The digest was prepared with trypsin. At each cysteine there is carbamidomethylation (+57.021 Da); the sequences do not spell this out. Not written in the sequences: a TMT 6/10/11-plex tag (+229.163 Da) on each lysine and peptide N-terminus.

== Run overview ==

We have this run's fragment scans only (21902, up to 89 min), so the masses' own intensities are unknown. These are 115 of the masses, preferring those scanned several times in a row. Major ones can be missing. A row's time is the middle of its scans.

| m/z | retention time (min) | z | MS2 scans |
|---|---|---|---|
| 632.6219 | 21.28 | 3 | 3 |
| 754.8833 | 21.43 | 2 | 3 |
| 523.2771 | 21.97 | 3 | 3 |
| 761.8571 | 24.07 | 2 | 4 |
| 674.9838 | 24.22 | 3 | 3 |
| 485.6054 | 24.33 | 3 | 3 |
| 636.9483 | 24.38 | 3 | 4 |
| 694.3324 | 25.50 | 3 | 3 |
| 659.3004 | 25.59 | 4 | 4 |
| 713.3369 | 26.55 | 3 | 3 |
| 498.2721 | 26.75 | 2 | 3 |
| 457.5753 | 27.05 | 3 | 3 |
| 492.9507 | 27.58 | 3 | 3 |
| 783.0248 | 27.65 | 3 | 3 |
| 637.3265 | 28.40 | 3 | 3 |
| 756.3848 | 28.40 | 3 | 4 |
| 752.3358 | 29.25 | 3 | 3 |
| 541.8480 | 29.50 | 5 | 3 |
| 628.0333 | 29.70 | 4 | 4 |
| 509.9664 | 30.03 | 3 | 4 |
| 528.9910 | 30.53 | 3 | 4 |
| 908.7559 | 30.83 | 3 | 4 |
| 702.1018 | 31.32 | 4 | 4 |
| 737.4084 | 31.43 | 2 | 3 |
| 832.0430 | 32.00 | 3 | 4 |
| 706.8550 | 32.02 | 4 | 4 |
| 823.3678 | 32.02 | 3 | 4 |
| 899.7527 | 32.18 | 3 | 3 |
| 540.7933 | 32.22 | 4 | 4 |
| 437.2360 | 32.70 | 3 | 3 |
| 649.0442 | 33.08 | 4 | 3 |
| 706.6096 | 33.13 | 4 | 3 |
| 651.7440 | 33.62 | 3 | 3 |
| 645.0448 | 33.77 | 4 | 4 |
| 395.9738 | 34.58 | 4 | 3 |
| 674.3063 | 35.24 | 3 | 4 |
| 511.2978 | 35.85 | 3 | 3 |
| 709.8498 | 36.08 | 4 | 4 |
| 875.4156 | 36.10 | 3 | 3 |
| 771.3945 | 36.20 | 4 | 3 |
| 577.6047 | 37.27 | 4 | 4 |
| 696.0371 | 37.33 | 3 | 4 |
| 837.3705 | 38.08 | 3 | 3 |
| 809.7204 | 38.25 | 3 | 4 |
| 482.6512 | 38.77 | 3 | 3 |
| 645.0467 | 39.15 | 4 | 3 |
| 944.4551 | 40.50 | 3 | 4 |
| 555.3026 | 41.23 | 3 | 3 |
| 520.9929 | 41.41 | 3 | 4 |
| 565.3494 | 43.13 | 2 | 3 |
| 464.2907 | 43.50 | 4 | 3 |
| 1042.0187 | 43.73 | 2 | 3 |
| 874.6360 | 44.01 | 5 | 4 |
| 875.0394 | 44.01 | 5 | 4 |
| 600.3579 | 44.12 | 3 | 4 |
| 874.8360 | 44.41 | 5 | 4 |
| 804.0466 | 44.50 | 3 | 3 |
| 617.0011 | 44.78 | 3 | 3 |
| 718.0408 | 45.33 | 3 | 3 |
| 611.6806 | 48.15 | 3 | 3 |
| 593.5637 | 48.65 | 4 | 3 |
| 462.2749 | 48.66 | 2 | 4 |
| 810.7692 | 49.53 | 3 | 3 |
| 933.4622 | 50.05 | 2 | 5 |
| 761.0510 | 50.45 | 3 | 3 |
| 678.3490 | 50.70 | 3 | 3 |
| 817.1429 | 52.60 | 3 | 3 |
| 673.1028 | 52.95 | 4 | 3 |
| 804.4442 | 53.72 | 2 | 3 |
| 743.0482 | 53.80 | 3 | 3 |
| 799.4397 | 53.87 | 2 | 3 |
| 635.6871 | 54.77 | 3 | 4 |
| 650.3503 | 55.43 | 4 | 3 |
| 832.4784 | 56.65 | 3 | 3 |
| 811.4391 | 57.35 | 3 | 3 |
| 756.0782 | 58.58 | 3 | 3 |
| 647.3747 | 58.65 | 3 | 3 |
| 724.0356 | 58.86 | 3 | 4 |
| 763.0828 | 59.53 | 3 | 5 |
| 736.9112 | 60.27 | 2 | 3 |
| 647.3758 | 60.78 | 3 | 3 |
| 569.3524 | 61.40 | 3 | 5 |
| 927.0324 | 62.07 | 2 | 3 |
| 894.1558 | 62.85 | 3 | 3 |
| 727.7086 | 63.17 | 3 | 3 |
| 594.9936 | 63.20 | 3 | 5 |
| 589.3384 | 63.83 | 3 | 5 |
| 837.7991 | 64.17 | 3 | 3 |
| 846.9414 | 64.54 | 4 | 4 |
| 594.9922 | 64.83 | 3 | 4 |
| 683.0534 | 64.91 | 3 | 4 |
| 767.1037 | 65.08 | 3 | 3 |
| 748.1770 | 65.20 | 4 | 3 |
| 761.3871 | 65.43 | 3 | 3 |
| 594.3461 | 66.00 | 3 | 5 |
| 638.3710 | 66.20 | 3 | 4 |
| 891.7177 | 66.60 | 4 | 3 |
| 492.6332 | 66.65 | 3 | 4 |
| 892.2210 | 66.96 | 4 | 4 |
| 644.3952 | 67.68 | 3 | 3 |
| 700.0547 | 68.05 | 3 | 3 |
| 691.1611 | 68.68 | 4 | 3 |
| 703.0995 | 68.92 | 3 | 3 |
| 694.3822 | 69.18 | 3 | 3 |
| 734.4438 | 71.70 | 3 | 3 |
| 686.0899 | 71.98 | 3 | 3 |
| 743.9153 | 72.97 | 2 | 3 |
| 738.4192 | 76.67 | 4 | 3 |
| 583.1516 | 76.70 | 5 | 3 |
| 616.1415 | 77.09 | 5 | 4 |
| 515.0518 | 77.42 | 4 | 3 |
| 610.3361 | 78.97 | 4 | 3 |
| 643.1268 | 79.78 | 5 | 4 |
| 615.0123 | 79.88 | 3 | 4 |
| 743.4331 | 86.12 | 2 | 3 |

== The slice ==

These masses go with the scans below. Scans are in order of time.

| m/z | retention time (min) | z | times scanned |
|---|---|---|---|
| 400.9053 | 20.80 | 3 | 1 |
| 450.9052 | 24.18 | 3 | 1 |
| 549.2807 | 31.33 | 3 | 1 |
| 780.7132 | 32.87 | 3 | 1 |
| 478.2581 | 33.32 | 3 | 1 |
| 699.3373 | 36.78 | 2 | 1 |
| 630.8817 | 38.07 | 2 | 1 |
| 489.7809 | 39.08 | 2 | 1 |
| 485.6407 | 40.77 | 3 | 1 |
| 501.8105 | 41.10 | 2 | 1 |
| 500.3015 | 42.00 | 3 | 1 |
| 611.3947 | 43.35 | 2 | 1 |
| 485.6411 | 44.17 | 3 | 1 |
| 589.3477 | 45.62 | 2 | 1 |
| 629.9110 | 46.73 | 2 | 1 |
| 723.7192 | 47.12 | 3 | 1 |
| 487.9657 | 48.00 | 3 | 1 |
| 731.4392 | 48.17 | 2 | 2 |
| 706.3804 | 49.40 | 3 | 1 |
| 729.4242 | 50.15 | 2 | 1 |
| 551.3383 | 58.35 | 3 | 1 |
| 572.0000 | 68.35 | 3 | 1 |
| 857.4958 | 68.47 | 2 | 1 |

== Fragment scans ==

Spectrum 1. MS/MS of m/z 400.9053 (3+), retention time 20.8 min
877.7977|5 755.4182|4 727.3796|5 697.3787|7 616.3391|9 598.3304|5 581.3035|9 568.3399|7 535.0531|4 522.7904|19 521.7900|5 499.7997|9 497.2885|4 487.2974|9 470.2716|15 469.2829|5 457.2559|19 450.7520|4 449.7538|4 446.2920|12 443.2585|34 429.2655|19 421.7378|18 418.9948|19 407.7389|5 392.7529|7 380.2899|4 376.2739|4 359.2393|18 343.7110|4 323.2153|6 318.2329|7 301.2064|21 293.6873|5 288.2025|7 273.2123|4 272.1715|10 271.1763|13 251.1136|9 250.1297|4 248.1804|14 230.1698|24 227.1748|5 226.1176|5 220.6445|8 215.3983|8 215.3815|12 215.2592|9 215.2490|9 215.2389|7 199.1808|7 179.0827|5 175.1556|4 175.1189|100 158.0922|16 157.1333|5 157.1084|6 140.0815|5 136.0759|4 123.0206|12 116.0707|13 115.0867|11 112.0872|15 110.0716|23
Assigned peaks: 175.1189 (y1 +R), 288.2025 (y2 +I), 359.2393 (y3 +A), 487.2974 (y4 +Q), 616.3391 (y5 +E), 450.7520 (y7(2+) +QR), 301.2064 (b1 +A), 429.2655 (b2 +Q), 421.7378 (b5(2+) +REQ), 457.2559 (b6(2+) +A), 157.1084 (y1-H2O), 158.0922 (y1-NH3), 271.1763 (y2-NH3), 470.2716 (y4-NH3), 598.3304 (y5-H2O), 755.4182 (y6-NH3), 568.3399 (b3-NH3), 697.3787 (b4-NH3), 273.2123 (a1), 112.0872 (Imm-R-NH3), 230.1698 (whole tag)
Best candidate: AQREQAIR, 99%

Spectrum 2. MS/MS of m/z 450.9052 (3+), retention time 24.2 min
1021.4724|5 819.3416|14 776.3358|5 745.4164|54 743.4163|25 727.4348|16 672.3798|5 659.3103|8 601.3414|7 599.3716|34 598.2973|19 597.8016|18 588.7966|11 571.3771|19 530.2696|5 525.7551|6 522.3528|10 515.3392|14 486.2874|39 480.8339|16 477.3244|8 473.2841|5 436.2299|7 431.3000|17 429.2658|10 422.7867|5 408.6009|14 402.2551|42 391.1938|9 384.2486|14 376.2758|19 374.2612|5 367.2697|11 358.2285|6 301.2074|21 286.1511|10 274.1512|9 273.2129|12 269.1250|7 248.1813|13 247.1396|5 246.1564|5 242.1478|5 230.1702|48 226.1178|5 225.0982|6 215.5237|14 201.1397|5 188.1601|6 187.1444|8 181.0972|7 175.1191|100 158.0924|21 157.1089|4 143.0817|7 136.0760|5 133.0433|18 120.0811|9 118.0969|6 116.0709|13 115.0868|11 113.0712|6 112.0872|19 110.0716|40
Assigned peaks: 175.1191 (y1 +R), 391.1938 (y3 +TD), 274.1512 (y4(2+) +R), 525.7551 (y8(2+)), 301.2074 (b1 +A), 402.2551 (b2 +T), 515.3392 (b3 +I), 588.7966 (b8(2+)), 157.1089 (y1-H2O), 158.0924 (y1-NH3), 530.2696 (y4-NH3), 659.3103 (y5-NH3), 819.3416 (y6-NH3), 384.2486 (b2-H2O), 273.2129 (a1), 374.2612 (a2), 112.0872 (Imm-R-NH3), 133.0433 (Imm-C(cam)), 230.1702 (whole tag)
Best candidate: ATICERTDR, 99%

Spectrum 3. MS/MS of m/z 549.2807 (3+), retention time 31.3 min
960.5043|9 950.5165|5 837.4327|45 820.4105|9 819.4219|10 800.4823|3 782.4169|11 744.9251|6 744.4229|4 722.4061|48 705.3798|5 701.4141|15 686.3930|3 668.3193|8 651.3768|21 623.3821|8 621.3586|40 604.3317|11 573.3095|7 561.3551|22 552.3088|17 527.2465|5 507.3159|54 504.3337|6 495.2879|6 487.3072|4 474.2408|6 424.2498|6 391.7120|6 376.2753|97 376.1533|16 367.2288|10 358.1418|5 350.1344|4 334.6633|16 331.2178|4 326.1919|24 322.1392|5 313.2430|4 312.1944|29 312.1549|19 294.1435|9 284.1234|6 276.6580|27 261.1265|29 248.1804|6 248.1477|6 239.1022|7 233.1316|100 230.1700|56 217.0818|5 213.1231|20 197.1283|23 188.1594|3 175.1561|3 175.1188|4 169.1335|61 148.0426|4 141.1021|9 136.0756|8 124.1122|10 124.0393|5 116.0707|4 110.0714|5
Assigned peaks: 175.1188 (y1 +R), 474.2408 (y4 +GNQ), 573.3095 (y5 +V), 686.3930 (y6 +I), 424.2498 (b2 +GH), 668.3193 (b4 +ED), 334.6633 (b4(2+)), 110.0714 (Imm-H), 136.0756 (Imm-Y), 230.1700 (whole tag)
Best candidate: GHEDYQIVGNQR isolated at M+1, 50%

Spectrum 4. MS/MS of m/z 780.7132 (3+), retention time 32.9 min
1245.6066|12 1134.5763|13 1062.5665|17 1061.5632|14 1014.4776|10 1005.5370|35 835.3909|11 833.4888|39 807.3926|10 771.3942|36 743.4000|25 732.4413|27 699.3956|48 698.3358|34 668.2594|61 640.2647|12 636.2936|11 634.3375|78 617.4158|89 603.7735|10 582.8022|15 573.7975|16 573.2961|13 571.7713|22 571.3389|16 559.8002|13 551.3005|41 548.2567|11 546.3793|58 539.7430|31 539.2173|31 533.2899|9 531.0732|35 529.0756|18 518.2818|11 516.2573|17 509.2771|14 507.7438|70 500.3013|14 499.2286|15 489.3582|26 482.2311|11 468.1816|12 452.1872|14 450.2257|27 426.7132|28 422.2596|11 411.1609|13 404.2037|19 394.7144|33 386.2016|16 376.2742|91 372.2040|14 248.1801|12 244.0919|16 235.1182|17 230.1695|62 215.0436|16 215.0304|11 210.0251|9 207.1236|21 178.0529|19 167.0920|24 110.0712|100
Assigned peaks: 376.2742 (y1 +K), 489.3582 (y2 +L), 546.3793 (y3 +G), 617.4158 (y4 +A), 732.4413 (y5 +D), 833.4888 (y6 +T), 1005.5370 (y8 +GD), 1134.5763 (y9 +E), 551.3005 (b3 +GYT), 698.3358 (b4 +M(ox)), 835.3909 (b5 +H), 482.2311 (b6(2+) +Q), 539.7430 (b7(2+) +D), 603.7735 (b8(2+) +Q), 1245.6066 (y10-NH3), 533.2899 (b3-H2O), 634.3375 (b4-CH4SO), 771.3942 (b5-CH4SO), 1014.4776 (b7-CH4SO), 422.2596 (a2), 244.0919 (internal DAG), 110.0712 (Imm-H), 230.1695 (whole tag)
Best candidate: GYTM(ox)HQDQEGDTDAGLK, 99%

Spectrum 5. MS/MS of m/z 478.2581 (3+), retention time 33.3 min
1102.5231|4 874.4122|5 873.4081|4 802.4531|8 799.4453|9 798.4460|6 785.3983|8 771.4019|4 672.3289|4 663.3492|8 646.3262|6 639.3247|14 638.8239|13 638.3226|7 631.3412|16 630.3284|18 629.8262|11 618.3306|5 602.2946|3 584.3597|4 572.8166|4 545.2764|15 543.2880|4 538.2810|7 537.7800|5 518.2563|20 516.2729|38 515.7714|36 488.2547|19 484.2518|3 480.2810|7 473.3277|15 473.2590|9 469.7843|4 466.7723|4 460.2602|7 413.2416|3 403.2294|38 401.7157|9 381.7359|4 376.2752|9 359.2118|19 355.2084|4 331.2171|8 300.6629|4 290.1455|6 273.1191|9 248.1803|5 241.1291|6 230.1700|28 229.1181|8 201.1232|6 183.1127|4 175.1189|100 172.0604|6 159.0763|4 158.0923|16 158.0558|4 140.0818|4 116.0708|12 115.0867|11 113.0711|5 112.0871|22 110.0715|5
Assigned peaks: 175.1189 (y1 +R), 290.1455 (y2 +D), 403.2294 (y3 +L), 518.2563 (y4 +D), 631.3412 (y5 +L), 473.2590 (y8(2+) +GTR), 537.7800 (y9(2+) +E), 359.2118 (b1 +E), 488.2547 (b2 +E), 545.2764 (b3 +G), 646.3262 (b4 +T), 401.7157 (b5(2+) +R), 515.7714 (b7(2+) +LD), 629.8262 (b9(2+) +LD), 158.0923 (y1-NH3), 273.1191 (y2-NH3), 785.3983 (b5-NH3), 331.2171 (a1), 460.2602 (a2), 618.3306 (a4), 159.0763 (internal GT), 201.1232 (internal LD-CO), 229.1181 (internal LD), 112.0871 (Imm-R-NH3), 230.1700 (whole tag), 516.2729 (b7(2+) isotope), 538.2810 (y9(2+) isotope)
Best candidate: EEGTRLDLDR, 99%

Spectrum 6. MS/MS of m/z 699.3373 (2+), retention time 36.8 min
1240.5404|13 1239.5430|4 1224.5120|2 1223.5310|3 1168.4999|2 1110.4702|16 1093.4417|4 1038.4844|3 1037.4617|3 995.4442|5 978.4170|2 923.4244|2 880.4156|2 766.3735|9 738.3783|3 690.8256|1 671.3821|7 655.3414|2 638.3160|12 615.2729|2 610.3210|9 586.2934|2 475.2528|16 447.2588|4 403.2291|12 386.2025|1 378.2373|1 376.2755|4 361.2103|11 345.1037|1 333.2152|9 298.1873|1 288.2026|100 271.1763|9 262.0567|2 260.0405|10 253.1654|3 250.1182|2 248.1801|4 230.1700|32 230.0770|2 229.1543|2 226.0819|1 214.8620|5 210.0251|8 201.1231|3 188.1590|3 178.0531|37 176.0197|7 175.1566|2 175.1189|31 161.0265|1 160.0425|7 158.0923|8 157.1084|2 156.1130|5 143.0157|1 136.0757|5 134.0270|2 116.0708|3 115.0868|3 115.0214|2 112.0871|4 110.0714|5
Assigned peaks: 175.1189 (y1 +R), 288.2026 (y2 +L), 403.2291 (y3 +D), 923.4244 (y7), 1037.4617 (y8 +N), 361.2103 (b1 +M), 475.2528 (b2 +N), 638.3160 (b3 +Y), 766.3735 (b4 +Q), 880.4156 (b5 +N), 995.4442 (b6 +D), 1110.4702 (b7 +D), 157.1084 (y1-H2O), 158.0923 (y1-NH3), 271.1763 (y2-NH3), 386.2025 (y3-NH3), 615.2729 (y5-NH3), 978.4170 (b6-NH3), 1093.4417 (b7-NH3), 333.2152 (a1), 447.2588 (a2), 610.3210 (a3), 738.3783 (a4), 690.8256 (p-NH3(2+)), 230.0770 (internal ND), 345.1037 (internal NDD), 112.0871 (Imm-R-NH3), 136.0757 (Imm-Y), 230.1700 (whole tag)
Best candidate: MNYQNDDLR, 99%

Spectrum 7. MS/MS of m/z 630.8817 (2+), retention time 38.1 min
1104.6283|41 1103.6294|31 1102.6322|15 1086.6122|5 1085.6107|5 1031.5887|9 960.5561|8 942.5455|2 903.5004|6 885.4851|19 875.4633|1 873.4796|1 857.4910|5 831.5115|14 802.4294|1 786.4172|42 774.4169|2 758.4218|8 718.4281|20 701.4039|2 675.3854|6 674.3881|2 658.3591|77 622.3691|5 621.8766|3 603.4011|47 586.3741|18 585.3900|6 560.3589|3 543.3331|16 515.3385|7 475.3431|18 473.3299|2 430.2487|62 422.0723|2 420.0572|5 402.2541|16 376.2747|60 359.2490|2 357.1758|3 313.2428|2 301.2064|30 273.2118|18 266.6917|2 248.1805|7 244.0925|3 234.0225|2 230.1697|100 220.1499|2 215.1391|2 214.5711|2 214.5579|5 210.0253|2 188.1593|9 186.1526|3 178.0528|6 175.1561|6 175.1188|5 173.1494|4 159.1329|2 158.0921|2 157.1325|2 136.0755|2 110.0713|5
Assigned peaks: 376.2747 (y1 +K), 475.3431 (y2 +V), 603.4011 (y3 +Q), 718.4281 (y4 +D), 831.5115 (y5 +I), 960.5561 (y6 +E), 301.2064 (b1 +A), 430.2487 (b2 +E), 543.3331 (b3 +I), 658.3591 (b4 +D), 786.4172 (b5 +Q), 885.4851 (b6 +V), 359.2490 (y1-NH3), 585.3900 (y3-H2O), 586.3741 (y3-NH3), 701.4039 (y4-NH3), 942.5455 (y6-H2O), 273.2118 (a1), 402.2541 (a2), 515.3385 (a3), 758.4218 (a5), 857.4910 (a6), 621.8766 (p-H2O(2+)), 622.3691 (p-NH3(2+)), 244.0925 (internal DQ), 357.1758 (internal IDQ), 230.1697 (whole tag)
Best candidate: AEIDQVK, 99%

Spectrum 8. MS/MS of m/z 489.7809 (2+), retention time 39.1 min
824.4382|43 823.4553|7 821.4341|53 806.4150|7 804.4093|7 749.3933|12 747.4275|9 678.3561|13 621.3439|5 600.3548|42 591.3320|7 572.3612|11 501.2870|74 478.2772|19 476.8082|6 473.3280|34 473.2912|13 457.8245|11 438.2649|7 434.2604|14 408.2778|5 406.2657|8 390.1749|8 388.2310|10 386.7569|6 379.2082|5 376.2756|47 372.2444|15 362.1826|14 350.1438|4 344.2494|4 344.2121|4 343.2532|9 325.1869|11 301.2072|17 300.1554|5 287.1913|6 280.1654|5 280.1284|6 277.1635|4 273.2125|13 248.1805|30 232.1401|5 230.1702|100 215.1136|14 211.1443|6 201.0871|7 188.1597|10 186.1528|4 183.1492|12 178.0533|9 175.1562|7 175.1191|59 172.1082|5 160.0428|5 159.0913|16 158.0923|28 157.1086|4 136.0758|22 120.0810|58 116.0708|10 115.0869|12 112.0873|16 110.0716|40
Assigned peaks: 175.1191 (y1 +R), 232.1401 (y2 +G), 379.2082 (y3 +F), 478.2772 (y4 +V), 678.3561 (y6 +AE), 301.2072 (b1 +A), 372.2444 (b2 +A), 501.2870 (b3 +E), 600.3548 (b4 +V), 747.4275 (b5 +F), 157.1086 (y1-H2O), 158.0923 (y1-NH3), 215.1136 (y2-NH3), 362.1826 (y3-NH3), 273.2125 (a1), 344.2494 (a2), 473.2912 (a3), 572.3612 (a4), 300.1554 (internal AEV), 112.0873 (Imm-R-NH3), 120.0810 (Imm-F), 230.1702 (whole tag)
Best candidate: AAEVFGR, 99%

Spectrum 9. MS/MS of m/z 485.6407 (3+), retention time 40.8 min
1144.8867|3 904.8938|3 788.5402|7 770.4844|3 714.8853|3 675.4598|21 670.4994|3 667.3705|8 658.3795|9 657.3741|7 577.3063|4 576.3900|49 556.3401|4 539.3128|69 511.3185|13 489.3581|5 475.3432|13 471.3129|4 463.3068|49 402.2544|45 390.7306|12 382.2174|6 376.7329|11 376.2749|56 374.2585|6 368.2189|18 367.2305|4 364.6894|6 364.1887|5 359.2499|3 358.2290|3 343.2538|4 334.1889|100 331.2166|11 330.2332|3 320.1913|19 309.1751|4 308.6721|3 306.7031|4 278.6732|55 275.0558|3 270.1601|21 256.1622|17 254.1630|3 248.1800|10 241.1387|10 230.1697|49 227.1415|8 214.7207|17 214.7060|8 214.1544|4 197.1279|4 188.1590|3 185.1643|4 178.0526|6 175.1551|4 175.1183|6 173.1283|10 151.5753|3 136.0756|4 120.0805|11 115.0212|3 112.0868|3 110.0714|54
Assigned peaks: 376.2749 (y1 +K), 463.3068 (y2 +S), 576.3900 (y3 +L), 675.4598 (y4 +V), 788.5402 (y5 +L), 331.2166 (b1 +T), 402.2544 (b2 +A), 539.3128 (b3 +H), 270.1601 (b3(2+)), 667.3705 (b4 +Q), 334.1889 (b4(2+)), 390.7306 (b5(2+) +L), 359.2499 (y1-NH3), 382.2174 (b5-NH3(2+)), 374.2585 (a2), 511.3185 (a3), 110.0714 (Imm-H), 230.1697 (whole tag)
Best candidate: TAHQLVLSK, 99%

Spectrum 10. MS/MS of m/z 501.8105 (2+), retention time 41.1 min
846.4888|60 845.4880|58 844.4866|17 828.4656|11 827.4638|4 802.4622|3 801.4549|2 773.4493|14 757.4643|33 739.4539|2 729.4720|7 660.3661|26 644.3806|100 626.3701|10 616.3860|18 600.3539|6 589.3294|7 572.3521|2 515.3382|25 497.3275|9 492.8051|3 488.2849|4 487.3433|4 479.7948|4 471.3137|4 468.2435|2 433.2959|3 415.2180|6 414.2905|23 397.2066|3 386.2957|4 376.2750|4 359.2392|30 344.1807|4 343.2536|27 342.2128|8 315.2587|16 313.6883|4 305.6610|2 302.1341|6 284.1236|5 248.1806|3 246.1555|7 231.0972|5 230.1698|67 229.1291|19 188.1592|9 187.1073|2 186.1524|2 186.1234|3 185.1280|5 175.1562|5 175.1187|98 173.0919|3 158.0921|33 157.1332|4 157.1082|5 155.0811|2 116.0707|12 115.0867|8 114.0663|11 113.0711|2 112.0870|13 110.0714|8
Assigned peaks: 175.1187 (y1 +R), 246.1555 (y2 +A), 359.2392 (y3 +L), 488.2849 (y4 +E), 589.3294 (y5 +T), 660.3661 (y6 +A), 343.2536 (b1 +L), 414.2905 (b2 +A), 515.3382 (b3 +T), 644.3806 (b4 +E), 757.4643 (b5 +L), 157.1082 (y1-H2O), 158.0921 (y1-NH3), 229.1291 (y2-NH3), 342.2128 (y3-NH3), 497.3275 (b3-H2O), 626.3701 (b4-H2O), 739.4539 (b5-H2O), 315.2587 (a1), 386.2957 (a2), 487.3433 (a3), 616.3860 (a4), 729.4720 (a5), 492.8051 (p-H2O(2+)), 155.0811 (internal AT-H2O), 157.1332 (internal LA-CO), 173.0919 (internal AT), 185.1280 (internal LA), 231.0972 (internal TE), 284.1236 (internal ATE-H2O), 302.1341 (internal ATE), 344.1807 (internal TEL), 415.2180 (internal ATEL), 112.0870 (Imm-R-NH3), 230.1698 (whole tag)
Best candidate: LATELAR, 99%

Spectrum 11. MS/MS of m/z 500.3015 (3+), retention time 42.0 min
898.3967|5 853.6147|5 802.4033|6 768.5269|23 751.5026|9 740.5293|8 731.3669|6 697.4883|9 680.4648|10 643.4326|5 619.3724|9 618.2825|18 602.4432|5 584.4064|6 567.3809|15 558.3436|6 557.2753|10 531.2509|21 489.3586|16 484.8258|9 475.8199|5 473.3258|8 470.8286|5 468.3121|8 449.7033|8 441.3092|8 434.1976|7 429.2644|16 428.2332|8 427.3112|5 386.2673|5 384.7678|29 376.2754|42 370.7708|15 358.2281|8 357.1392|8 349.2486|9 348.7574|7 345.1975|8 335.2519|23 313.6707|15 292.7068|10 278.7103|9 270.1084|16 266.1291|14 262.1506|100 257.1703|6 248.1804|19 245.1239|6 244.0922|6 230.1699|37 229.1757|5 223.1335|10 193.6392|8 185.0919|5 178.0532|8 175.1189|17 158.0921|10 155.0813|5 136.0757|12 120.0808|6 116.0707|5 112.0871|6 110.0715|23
Assigned peaks: 175.1189 (y1 +R), 262.1506 (y2 +S), 434.1976 (y4 +GD), 531.2509 (y5 +P), 266.1291 (y5(2+)), 618.2825 (y6 +S), 731.3669 (y7 +I), 802.4033 (y8 +A), 386.2673 (b1 +R), 193.6392 (b1(2+)), 584.4064 (b3 +VV), 292.7068 (b3(2+)), 697.4883 (b4 +I), 349.2486 (b4(2+)), 768.5269 (b5 +A), 384.7678 (b5(2+)), 441.3092 (b6(2+) +I), 484.8258 (b7(2+) +S), 619.3724 (b10(2+) +PGD), 158.0921 (y1-NH3), 245.1239 (y2-NH3), 468.3121 (b2-NH3), 567.3809 (b3-NH3), 680.4648 (b4-NH3), 751.5026 (b5-NH3), 475.8199 (b7-H2O(2+)), 740.5293 (a5), 155.0813 (internal PG), 185.0919 (internal SP), 270.1084 (internal PGD), 357.1392 (internal SPGD), 112.0871 (Imm-R-NH3), 230.1699 (whole tag)
Best candidate: RVVIAISPGDSR, 99%

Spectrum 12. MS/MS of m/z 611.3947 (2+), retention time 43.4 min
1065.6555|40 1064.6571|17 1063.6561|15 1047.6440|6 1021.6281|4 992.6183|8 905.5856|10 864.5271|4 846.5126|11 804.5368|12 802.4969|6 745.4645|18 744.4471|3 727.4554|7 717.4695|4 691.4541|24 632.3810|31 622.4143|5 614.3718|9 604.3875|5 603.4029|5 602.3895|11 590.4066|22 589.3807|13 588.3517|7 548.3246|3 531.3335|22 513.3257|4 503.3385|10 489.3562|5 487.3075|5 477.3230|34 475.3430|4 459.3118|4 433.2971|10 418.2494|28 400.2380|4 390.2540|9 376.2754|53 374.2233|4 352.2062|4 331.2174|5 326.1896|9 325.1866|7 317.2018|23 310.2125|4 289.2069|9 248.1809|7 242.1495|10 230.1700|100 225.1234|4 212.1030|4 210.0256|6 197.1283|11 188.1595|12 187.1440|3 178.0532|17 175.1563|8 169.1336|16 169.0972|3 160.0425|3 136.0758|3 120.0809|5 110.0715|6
Assigned peaks: 376.2754 (y1 +K), 477.3230 (y2 +T), 590.4066 (y3 +L), 691.4541 (y4 +T), 804.5368 (y5 +L), 905.5856 (y6 +T), 317.2018 (b1 +S), 418.2494 (b2 +T), 531.3335 (b3 +L), 632.3810 (b4 +T), 745.4645 (b5 +L), 846.5126 (b6 +T), 459.3118 (y2-H2O), 400.2380 (b2-H2O), 513.3257 (b3-H2O), 614.3718 (b4-H2O), 727.4554 (b5-H2O), 289.2069 (a1), 390.2540 (a2), 503.3385 (a3), 604.3875 (a4), 717.4695 (a5), 602.3895 (p-H2O(2+)), 230.1700 (whole tag)
Best candidate: STLTLTK, 99%

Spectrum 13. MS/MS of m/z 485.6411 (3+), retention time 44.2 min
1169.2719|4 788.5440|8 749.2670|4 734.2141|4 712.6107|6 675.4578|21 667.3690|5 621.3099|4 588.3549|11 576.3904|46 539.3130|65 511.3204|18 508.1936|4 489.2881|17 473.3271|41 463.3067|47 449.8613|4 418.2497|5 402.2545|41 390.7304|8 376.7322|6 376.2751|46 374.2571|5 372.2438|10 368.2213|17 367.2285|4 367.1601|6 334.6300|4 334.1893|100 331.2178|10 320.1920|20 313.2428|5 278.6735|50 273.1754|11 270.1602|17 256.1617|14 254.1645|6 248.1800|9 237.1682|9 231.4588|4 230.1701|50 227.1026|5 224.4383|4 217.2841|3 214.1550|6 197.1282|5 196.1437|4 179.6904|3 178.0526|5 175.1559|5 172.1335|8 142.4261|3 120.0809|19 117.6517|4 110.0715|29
Same precursor as scan 9, but 3 min later. Recurring here: scan 9's b4, b4(2+), b5(2+), y1, y2, y3, y4 and y5.
Assigned peaks: 376.2751 (y1 +K), 463.3067 (y2 +S), 576.3904 (y3 +L), 675.4578 (y4 +V), 788.5440 (y5 +L), 331.2178 (b1 +T), 402.2545 (b2 +A), 539.3130 (b3 +H), 270.1602 (b3(2+)), 667.3690 (b4 +Q), 334.1893 (b4(2+)), 390.7304 (b5(2+) +L), 374.2571 (a2), 511.3204 (a3), 110.0715 (Imm-H), 230.1701 (whole tag)
Best candidate: TAHQLVLSK, 99%

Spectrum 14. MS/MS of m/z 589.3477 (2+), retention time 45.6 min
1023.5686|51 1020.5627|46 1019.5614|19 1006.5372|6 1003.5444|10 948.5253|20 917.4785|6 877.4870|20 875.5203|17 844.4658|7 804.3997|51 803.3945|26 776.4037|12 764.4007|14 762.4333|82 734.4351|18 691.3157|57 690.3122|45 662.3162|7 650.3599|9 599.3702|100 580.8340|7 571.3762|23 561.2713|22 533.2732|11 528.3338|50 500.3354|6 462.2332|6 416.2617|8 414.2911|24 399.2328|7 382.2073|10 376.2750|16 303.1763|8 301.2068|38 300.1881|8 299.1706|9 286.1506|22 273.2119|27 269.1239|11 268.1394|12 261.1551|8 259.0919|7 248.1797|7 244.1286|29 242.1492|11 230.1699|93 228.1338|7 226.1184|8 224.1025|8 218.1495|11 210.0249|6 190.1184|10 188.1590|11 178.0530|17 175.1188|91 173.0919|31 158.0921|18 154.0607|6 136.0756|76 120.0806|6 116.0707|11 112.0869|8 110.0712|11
Assigned peaks: 175.1188 (y1 +R), 303.1763 (y2 +Q), 416.2617 (y3 +L), 650.3599 (y5 +AY), 764.4007 (y6 +N), 877.4870 (y7 +L), 301.2068 (b1 +A), 414.2911 (b2 +L), 528.3338 (b3 +N), 599.3702 (b4 +A), 762.4333 (b5 +Y), 875.5203 (b6 +L), 158.0921 (y1-NH3), 286.1506 (y2-NH3), 399.2328 (y3-NH3), 273.2119 (a1), 500.3354 (a3), 571.3762 (a4), 734.4351 (a5), 580.8340 (p-NH3(2+)), 228.1338 (internal LN), 242.1492 (internal LQ), 299.1706 (internal LNA), 462.2332 (internal LNAY), 112.0869 (Imm-R-NH3), 136.0756 (Imm-Y), 230.1699 (whole tag)
Best candidate: ALNAYLQR, 99%

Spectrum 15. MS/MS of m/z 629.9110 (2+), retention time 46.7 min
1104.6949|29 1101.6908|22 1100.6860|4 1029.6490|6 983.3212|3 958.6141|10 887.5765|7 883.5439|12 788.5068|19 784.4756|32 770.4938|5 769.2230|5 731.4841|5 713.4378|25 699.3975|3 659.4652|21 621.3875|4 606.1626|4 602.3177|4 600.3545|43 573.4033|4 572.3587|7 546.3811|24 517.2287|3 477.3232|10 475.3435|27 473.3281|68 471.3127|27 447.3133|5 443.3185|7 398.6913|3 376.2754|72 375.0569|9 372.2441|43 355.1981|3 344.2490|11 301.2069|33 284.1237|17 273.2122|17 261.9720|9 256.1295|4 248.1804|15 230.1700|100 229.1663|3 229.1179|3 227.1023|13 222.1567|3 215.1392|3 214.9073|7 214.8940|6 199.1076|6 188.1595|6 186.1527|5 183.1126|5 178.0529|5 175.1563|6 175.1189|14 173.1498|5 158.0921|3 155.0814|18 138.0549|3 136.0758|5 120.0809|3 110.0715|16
Assigned peaks: 376.2754 (y1 +K), 475.3435 (y2 +V), 546.3811 (y3 +A), 659.4652 (y4 +L), 788.5068 (y5 +E), 887.5765 (y6 +V), 958.6141 (y7 +A), 301.2069 (b1 +A), 372.2441 (b2 +A), 471.3127 (b3 +V), 600.3545 (b4 +E), 713.4378 (b5 +L), 784.4756 (b6 +A), 883.5439 (b7 +V), 770.4938 (y5-H2O), 273.2122 (a1), 344.2490 (a2), 443.3185 (a3), 572.3587 (a4), 229.1179 (internal VE), 230.1700 (whole tag)
Best candidate: AAVELAVK, 99%

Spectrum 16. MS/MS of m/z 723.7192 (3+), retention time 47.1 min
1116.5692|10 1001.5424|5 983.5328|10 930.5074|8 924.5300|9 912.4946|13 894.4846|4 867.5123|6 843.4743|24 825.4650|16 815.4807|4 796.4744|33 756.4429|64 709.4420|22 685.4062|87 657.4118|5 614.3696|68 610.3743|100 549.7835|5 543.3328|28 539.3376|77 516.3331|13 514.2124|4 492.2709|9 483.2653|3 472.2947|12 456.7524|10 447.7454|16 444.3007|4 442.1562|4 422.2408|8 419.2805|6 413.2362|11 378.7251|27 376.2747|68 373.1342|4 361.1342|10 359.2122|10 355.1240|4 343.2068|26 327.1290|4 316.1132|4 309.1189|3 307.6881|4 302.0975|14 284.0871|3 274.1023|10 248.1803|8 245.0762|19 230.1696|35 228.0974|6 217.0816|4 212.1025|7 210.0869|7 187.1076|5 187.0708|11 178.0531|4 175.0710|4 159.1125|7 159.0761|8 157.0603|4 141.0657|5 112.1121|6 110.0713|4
Assigned peaks: 376.2747 (y1 +K), 539.3376 (y2 +Y), 610.3743 (y3 +A), 709.4420 (y4 +V), 796.4744 (y5 +S), 867.5123 (y6 +A), 924.5300 (y7 +G), 359.2122 (b1 +E), 472.2947 (b2 +L), 543.3328 (b3 +A), 614.3696 (b4 +A), 685.4062 (b5 +A), 756.4429 (b6 +A), 843.4743 (b7 +S), 930.5074 (b8 +S), 1001.5424 (b9 +A), 1116.5692 (b10 +D), 825.4650 (b7-H2O), 912.4946 (b8-H2O), 983.5328 (b9-H2O), 444.3007 (a2), 657.4118 (a5), 815.4807 (a7), 141.0657 (internal AS-H2O), 157.0603 (internal SS-H2O), 159.0761 (internal AS), 159.1125 (internal SV-CO), 175.0710 (internal SS), 187.0708 (internal AD), 187.1076 (internal SV), 217.0816 (internal DE-CO), 245.0762 (internal DE), 274.1023 (internal SAD), 284.0871 (internal DEG-H2O), 302.0975 (internal DEG), 316.1132 (internal ADE), 361.1342 (internal SSAD), 373.1342 (internal ADEG), 230.1696 (whole tag)
Best candidate: ELAAAASSADEGASVAYK, 99%

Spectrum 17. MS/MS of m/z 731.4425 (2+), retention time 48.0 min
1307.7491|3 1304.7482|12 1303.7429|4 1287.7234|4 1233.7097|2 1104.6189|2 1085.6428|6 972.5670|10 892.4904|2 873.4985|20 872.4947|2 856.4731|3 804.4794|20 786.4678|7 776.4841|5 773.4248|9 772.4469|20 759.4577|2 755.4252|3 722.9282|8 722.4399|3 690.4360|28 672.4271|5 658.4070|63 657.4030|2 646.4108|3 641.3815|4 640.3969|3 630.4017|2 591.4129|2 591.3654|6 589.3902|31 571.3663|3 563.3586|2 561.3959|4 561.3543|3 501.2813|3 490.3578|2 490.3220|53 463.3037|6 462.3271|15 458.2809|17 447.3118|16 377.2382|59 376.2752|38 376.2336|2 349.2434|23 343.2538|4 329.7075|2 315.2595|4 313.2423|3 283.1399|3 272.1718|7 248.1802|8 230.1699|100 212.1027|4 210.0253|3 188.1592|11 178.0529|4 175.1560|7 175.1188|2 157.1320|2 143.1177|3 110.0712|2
Assigned peaks: 376.2752 (y1 +K), 447.3118 (y2 +A), 561.3543 (y3 +N), 658.4070 (y4 +P), 329.7075 (y4(2+)), 772.4469 (y5 +N), 873.4985 (y6 +T), 972.5670 (y7 +V), 1085.6428 (y8 +I), 377.2382 (b1 +F), 490.3220 (b2 +I), 589.3902 (b3 +V), 690.4360 (b4 +T), 804.4794 (b5 +N), 640.3969 (y4-H2O), 641.3815 (y4-NH3), 755.4252 (y5-NH3), 856.4731 (y6-NH3), 672.4271 (b4-H2O), 786.4678 (b5-H2O), 349.2434 (a1), 462.3271 (a2), 561.3959 (a3), 776.4841 (a5), 722.4399 (p-H2O(2+)), 722.9282 (p-NH3(2+)), 212.1027 (internal NP), 283.1399 (internal PNA), 230.1699 (whole tag)
Best candidate: FIVTNPNAK, 99%

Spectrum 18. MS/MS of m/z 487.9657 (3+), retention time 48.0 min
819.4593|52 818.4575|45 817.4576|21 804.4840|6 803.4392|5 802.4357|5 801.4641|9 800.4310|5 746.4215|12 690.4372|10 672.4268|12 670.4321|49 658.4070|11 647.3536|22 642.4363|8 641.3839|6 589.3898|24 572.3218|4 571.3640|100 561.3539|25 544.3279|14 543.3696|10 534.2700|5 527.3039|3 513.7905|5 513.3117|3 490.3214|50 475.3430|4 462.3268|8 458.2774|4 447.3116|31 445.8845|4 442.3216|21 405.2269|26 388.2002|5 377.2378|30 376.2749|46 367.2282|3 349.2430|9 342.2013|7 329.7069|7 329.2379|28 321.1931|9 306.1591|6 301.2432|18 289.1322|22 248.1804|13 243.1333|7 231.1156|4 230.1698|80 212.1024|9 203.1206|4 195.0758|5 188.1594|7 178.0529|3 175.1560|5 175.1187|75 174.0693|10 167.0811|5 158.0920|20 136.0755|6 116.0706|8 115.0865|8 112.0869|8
The same neutral mass as scan 17, in a different charge state and at about the same time. Shared peaks include that scan's b3, b4, b5, y1, y2, y3, y4 and y4(2+).
Assigned peaks: 376.2749 (y1 +K), 447.3116 (y2 +A), 561.3539 (y3 +N), 658.4070 (y4 +P), 329.7069 (y4(2+)), 377.2378 (b1 +F), 490.3214 (b2 +I), 589.3898 (b3 +V), 690.4372 (b4 +T), 804.4840 (b5 +N), 544.3279 (y3-NH3), 641.3839 (y4-NH3), 321.1931 (y4-NH3(2+)), 672.4268 (b4-H2O), 349.2430 (a1), 462.3268 (a2), 230.1698 (whole tag)
Best candidate: FIVTNPNAK, 99%

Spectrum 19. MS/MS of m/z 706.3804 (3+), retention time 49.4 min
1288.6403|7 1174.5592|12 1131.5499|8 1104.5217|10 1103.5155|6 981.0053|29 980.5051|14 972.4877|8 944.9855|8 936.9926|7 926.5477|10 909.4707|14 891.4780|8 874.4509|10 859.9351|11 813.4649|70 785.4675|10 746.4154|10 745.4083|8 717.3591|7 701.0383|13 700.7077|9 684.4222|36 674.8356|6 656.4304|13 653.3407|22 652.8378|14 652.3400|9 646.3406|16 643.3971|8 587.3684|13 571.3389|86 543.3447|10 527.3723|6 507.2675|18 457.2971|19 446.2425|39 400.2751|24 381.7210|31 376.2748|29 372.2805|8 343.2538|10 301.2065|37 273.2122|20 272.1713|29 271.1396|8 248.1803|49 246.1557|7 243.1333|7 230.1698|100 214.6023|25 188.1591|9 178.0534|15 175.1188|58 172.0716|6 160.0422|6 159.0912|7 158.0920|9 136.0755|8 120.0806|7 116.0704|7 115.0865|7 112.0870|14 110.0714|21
Assigned peaks: 175.1188 (y1 +R), 246.1557 (y2 +A), 507.2675 (y4 +FN), 381.7210 (y6(2+) +VR), 891.4780 (y7 +E), 446.2425 (y7(2+)), 652.8378 (y11(2+)), 717.3591 (y12(2+) +E), 301.2065 (b1 +A), 400.2751 (b2 +V), 457.2971 (b3 +G), 571.3389 (b4 +N), 684.4222 (b5 +L), 813.4649 (b6 +E), 926.5477 (b7 +L), 158.0920 (y1-NH3), 646.3406 (y5-NH3), 745.4083 (y6-NH3), 874.4509 (y7-NH3), 1103.5155 (y9-NH3), 1174.5592 (y10-NH3), 273.2122 (a1), 372.2805 (a2), 543.3447 (a4), 656.4304 (a5), 785.4675 (a6), 700.7077 (p-NH3(3+)), 172.0716 (internal GN), 243.1333 (internal LE), 271.1396 (internal VGN), 112.0870 (Imm-R-NH3), 120.0806 (Imm-F), 230.1698 (whole tag), 653.3407 (y11(2+) isotope), 701.0383 (p-NH3(3+) isotope)
Best candidate: AVGNLELANDEVRFNAR, 99%

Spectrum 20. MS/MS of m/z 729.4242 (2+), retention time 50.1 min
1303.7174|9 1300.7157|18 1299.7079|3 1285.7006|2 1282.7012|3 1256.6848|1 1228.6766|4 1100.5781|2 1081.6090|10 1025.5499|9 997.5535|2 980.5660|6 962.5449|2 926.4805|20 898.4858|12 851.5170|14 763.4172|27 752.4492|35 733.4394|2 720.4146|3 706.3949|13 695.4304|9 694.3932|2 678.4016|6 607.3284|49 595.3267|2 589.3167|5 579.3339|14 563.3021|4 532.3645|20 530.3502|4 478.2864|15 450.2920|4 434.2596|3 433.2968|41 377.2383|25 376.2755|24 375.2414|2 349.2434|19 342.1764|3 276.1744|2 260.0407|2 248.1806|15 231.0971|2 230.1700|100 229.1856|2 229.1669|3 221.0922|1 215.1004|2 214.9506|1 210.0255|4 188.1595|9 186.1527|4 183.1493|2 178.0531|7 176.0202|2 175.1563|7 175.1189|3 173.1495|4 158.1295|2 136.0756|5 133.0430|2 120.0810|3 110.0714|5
Assigned peaks: 376.2755 (y1 +K), 433.2968 (y2 +G), 532.3645 (y3 +V), 695.4304 (y4 +Y), 752.4492 (y5 +G), 851.5170 (y6 +V), 980.5660 (y7 +E), 1081.6090 (y8 +T), 377.2383 (b1 +F), 478.2864 (b2 +T), 607.3284 (b3 +E), 706.3949 (b4 +V), 763.4172 (b5 +G), 926.4805 (b6 +Y), 1025.5499 (b7 +V), 678.4016 (y4-NH3), 962.5449 (y7-H2O), 589.3167 (b3-H2O), 349.2434 (a1), 450.2920 (a2), 579.3339 (a3), 898.4858 (a6), 997.5535 (a7), 720.4146 (p-H2O(2+)), 221.0922 (internal GY), 231.0971 (internal TE), 120.0810 (Imm-F), 136.0756 (Imm-Y), 230.1700 (whole tag)
Best candidate: FTEVGYVGK, 99%

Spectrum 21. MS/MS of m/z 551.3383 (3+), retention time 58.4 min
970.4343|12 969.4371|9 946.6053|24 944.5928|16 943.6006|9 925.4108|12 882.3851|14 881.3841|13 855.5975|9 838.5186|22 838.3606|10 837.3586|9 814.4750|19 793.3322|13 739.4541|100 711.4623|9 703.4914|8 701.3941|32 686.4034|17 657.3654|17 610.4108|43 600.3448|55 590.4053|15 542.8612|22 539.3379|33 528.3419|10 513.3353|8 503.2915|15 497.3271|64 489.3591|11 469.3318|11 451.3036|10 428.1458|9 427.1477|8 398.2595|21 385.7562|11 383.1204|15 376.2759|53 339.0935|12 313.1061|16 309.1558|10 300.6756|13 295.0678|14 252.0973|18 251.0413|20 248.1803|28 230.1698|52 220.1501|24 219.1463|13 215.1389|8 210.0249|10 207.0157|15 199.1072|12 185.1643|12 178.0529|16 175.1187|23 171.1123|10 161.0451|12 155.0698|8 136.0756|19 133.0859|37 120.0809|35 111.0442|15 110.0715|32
Assigned peaks: 175.1187 (y1 +R), 503.2915 (y4 +TQV), 600.3448 (y5 +P), 300.6756 (y5(2+)), 701.3941 (y6 +T), 814.4750 (y7 +I), 398.2595 (b2 +PA), 497.3271 (b3 +V), 610.4108 (b4 +L), 739.4541 (b5 +E), 838.5186 (b6 +V), 469.3318 (a3), 711.4623 (a5), 230.1698 (whole tag)
Best candidate: PAVLEVITPTQVR, 99%

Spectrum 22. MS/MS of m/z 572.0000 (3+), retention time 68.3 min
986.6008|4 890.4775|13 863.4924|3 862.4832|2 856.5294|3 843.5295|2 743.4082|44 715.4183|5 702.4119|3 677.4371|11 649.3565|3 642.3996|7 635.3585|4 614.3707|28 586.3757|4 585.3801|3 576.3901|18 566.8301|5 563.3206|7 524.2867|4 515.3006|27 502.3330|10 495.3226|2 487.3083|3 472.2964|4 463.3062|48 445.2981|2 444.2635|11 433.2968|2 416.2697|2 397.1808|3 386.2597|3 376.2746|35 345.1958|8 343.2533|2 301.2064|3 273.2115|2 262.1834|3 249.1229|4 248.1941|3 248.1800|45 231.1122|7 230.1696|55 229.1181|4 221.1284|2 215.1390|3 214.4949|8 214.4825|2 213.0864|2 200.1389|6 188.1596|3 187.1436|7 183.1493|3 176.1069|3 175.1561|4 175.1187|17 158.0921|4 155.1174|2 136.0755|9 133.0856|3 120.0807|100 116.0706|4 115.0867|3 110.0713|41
Assigned peaks: 376.2746 (y1 +K), 463.3062 (y2 +S), 576.3901 (y3 +L), 677.4371 (y4 +T), 345.1958 (b1 +D), 444.2635 (b2 +V), 515.3006 (b3 +A), 614.3707 (b4 +V), 743.4082 (b5 +E), 890.4775 (b6 +F), 445.2981 (y2-H2O), 416.2697 (a2), 487.3083 (a3), 586.3757 (a4), 715.4183 (a5), 862.4832 (a6), 187.1436 (internal TL-CO), 215.1390 (internal TL), 221.1284 (internal FT-CO), 229.1181 (internal VE), 231.1122 (internal FT-H2O), 249.1229 (internal FT), 120.0807 (Imm-F), 230.1696 (whole tag)
Best candidate: DVAVEFFTLSK, 99%

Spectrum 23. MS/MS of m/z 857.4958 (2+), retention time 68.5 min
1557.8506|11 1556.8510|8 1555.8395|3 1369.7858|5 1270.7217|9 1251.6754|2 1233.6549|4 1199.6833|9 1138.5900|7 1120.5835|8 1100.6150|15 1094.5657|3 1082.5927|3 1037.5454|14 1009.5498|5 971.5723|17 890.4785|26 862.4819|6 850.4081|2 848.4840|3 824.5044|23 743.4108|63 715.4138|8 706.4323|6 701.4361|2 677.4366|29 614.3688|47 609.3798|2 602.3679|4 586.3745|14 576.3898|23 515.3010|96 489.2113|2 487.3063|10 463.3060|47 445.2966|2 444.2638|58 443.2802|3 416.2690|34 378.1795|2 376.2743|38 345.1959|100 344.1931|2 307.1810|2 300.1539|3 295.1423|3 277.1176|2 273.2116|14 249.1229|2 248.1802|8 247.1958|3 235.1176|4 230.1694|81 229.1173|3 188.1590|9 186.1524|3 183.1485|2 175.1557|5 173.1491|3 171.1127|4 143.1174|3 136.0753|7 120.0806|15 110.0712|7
Same neutral mass as scan 22, in a different charge state and at about the same time. Shared peaks include scan 22's b3, b4, b5, b6, y1, y2, y3 and y4.
Assigned peaks: 376.2743 (y1 +K), 463.3060 (y2 +S), 576.3898 (y3 +L), 677.4366 (y4 +T), 824.5044 (y5 +F), 971.5723 (y6 +F), 1100.6150 (y7 +E), 1199.6833 (y8 +V), 1270.7217 (y9 +A), 1369.7858 (y10 +V), 345.1959 (b1 +D), 444.2638 (b2 +V), 515.3010 (b3 +A), 614.3688 (b4 +V), 743.4108 (b5 +E), 890.4785 (b6 +F), 1037.5454 (b7 +F), 1138.5900 (b8 +T), 1251.6754 (b9 +L), 445.2966 (y2-H2O), 1120.5835 (b8-H2O), 416.2690 (a2), 487.3063 (a3), 586.3745 (a4), 715.4138 (a5), 862.4819 (a6), 1009.5498 (a7), 848.4840 (p-H2O(2+)), 143.1174 (internal VA-CO), 171.1127 (internal VA), 229.1173 (internal VE), 249.1229 (internal FT), 277.1176 (internal EF), 295.1423 (internal FF), 300.1539 (internal AVE), 120.0806 (Imm-F), 230.1694 (whole tag)
Best candidate: DVAVEFFTLSK, 99%

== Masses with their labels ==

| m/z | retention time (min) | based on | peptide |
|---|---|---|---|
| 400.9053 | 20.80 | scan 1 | AQREQAIR |
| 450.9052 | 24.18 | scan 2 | ATICERTDR |
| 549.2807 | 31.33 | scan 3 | GHEDYQIVGNQR isolated at M+1 (only a guess) |
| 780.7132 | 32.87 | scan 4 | GYTM(ox)HQDQEGDTDAGLK |
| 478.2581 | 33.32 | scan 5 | EEGTRLDLDR |
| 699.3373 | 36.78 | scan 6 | MNYQNDDLR |
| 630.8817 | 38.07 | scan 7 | AEIDQVK |
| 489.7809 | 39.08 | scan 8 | AAEVFGR |
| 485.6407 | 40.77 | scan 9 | TAHQLVLSK |
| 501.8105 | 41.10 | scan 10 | LATELAR |
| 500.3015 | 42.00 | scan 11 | RVVIAISPGDSR |
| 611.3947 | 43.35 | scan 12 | STLTLTK |
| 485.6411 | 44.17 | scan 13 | TAHQLVLSK |
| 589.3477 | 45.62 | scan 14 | ALNAYLQR |
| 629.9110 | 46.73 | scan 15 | AAVELAVK |
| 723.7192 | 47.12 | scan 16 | ELAAAASSADEGASVAYK |
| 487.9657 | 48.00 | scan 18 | FIVTNPNAK |
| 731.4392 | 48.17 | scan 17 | FIVTNPNAK |
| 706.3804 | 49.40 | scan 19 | AVGNLELANDEVRFNAR |
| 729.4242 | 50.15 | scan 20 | FTEVGYVGK |
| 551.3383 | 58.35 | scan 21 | PAVLEVITPTQVR |
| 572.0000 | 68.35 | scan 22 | DVAVEFFTLSK |
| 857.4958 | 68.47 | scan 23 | DVAVEFFTLSK |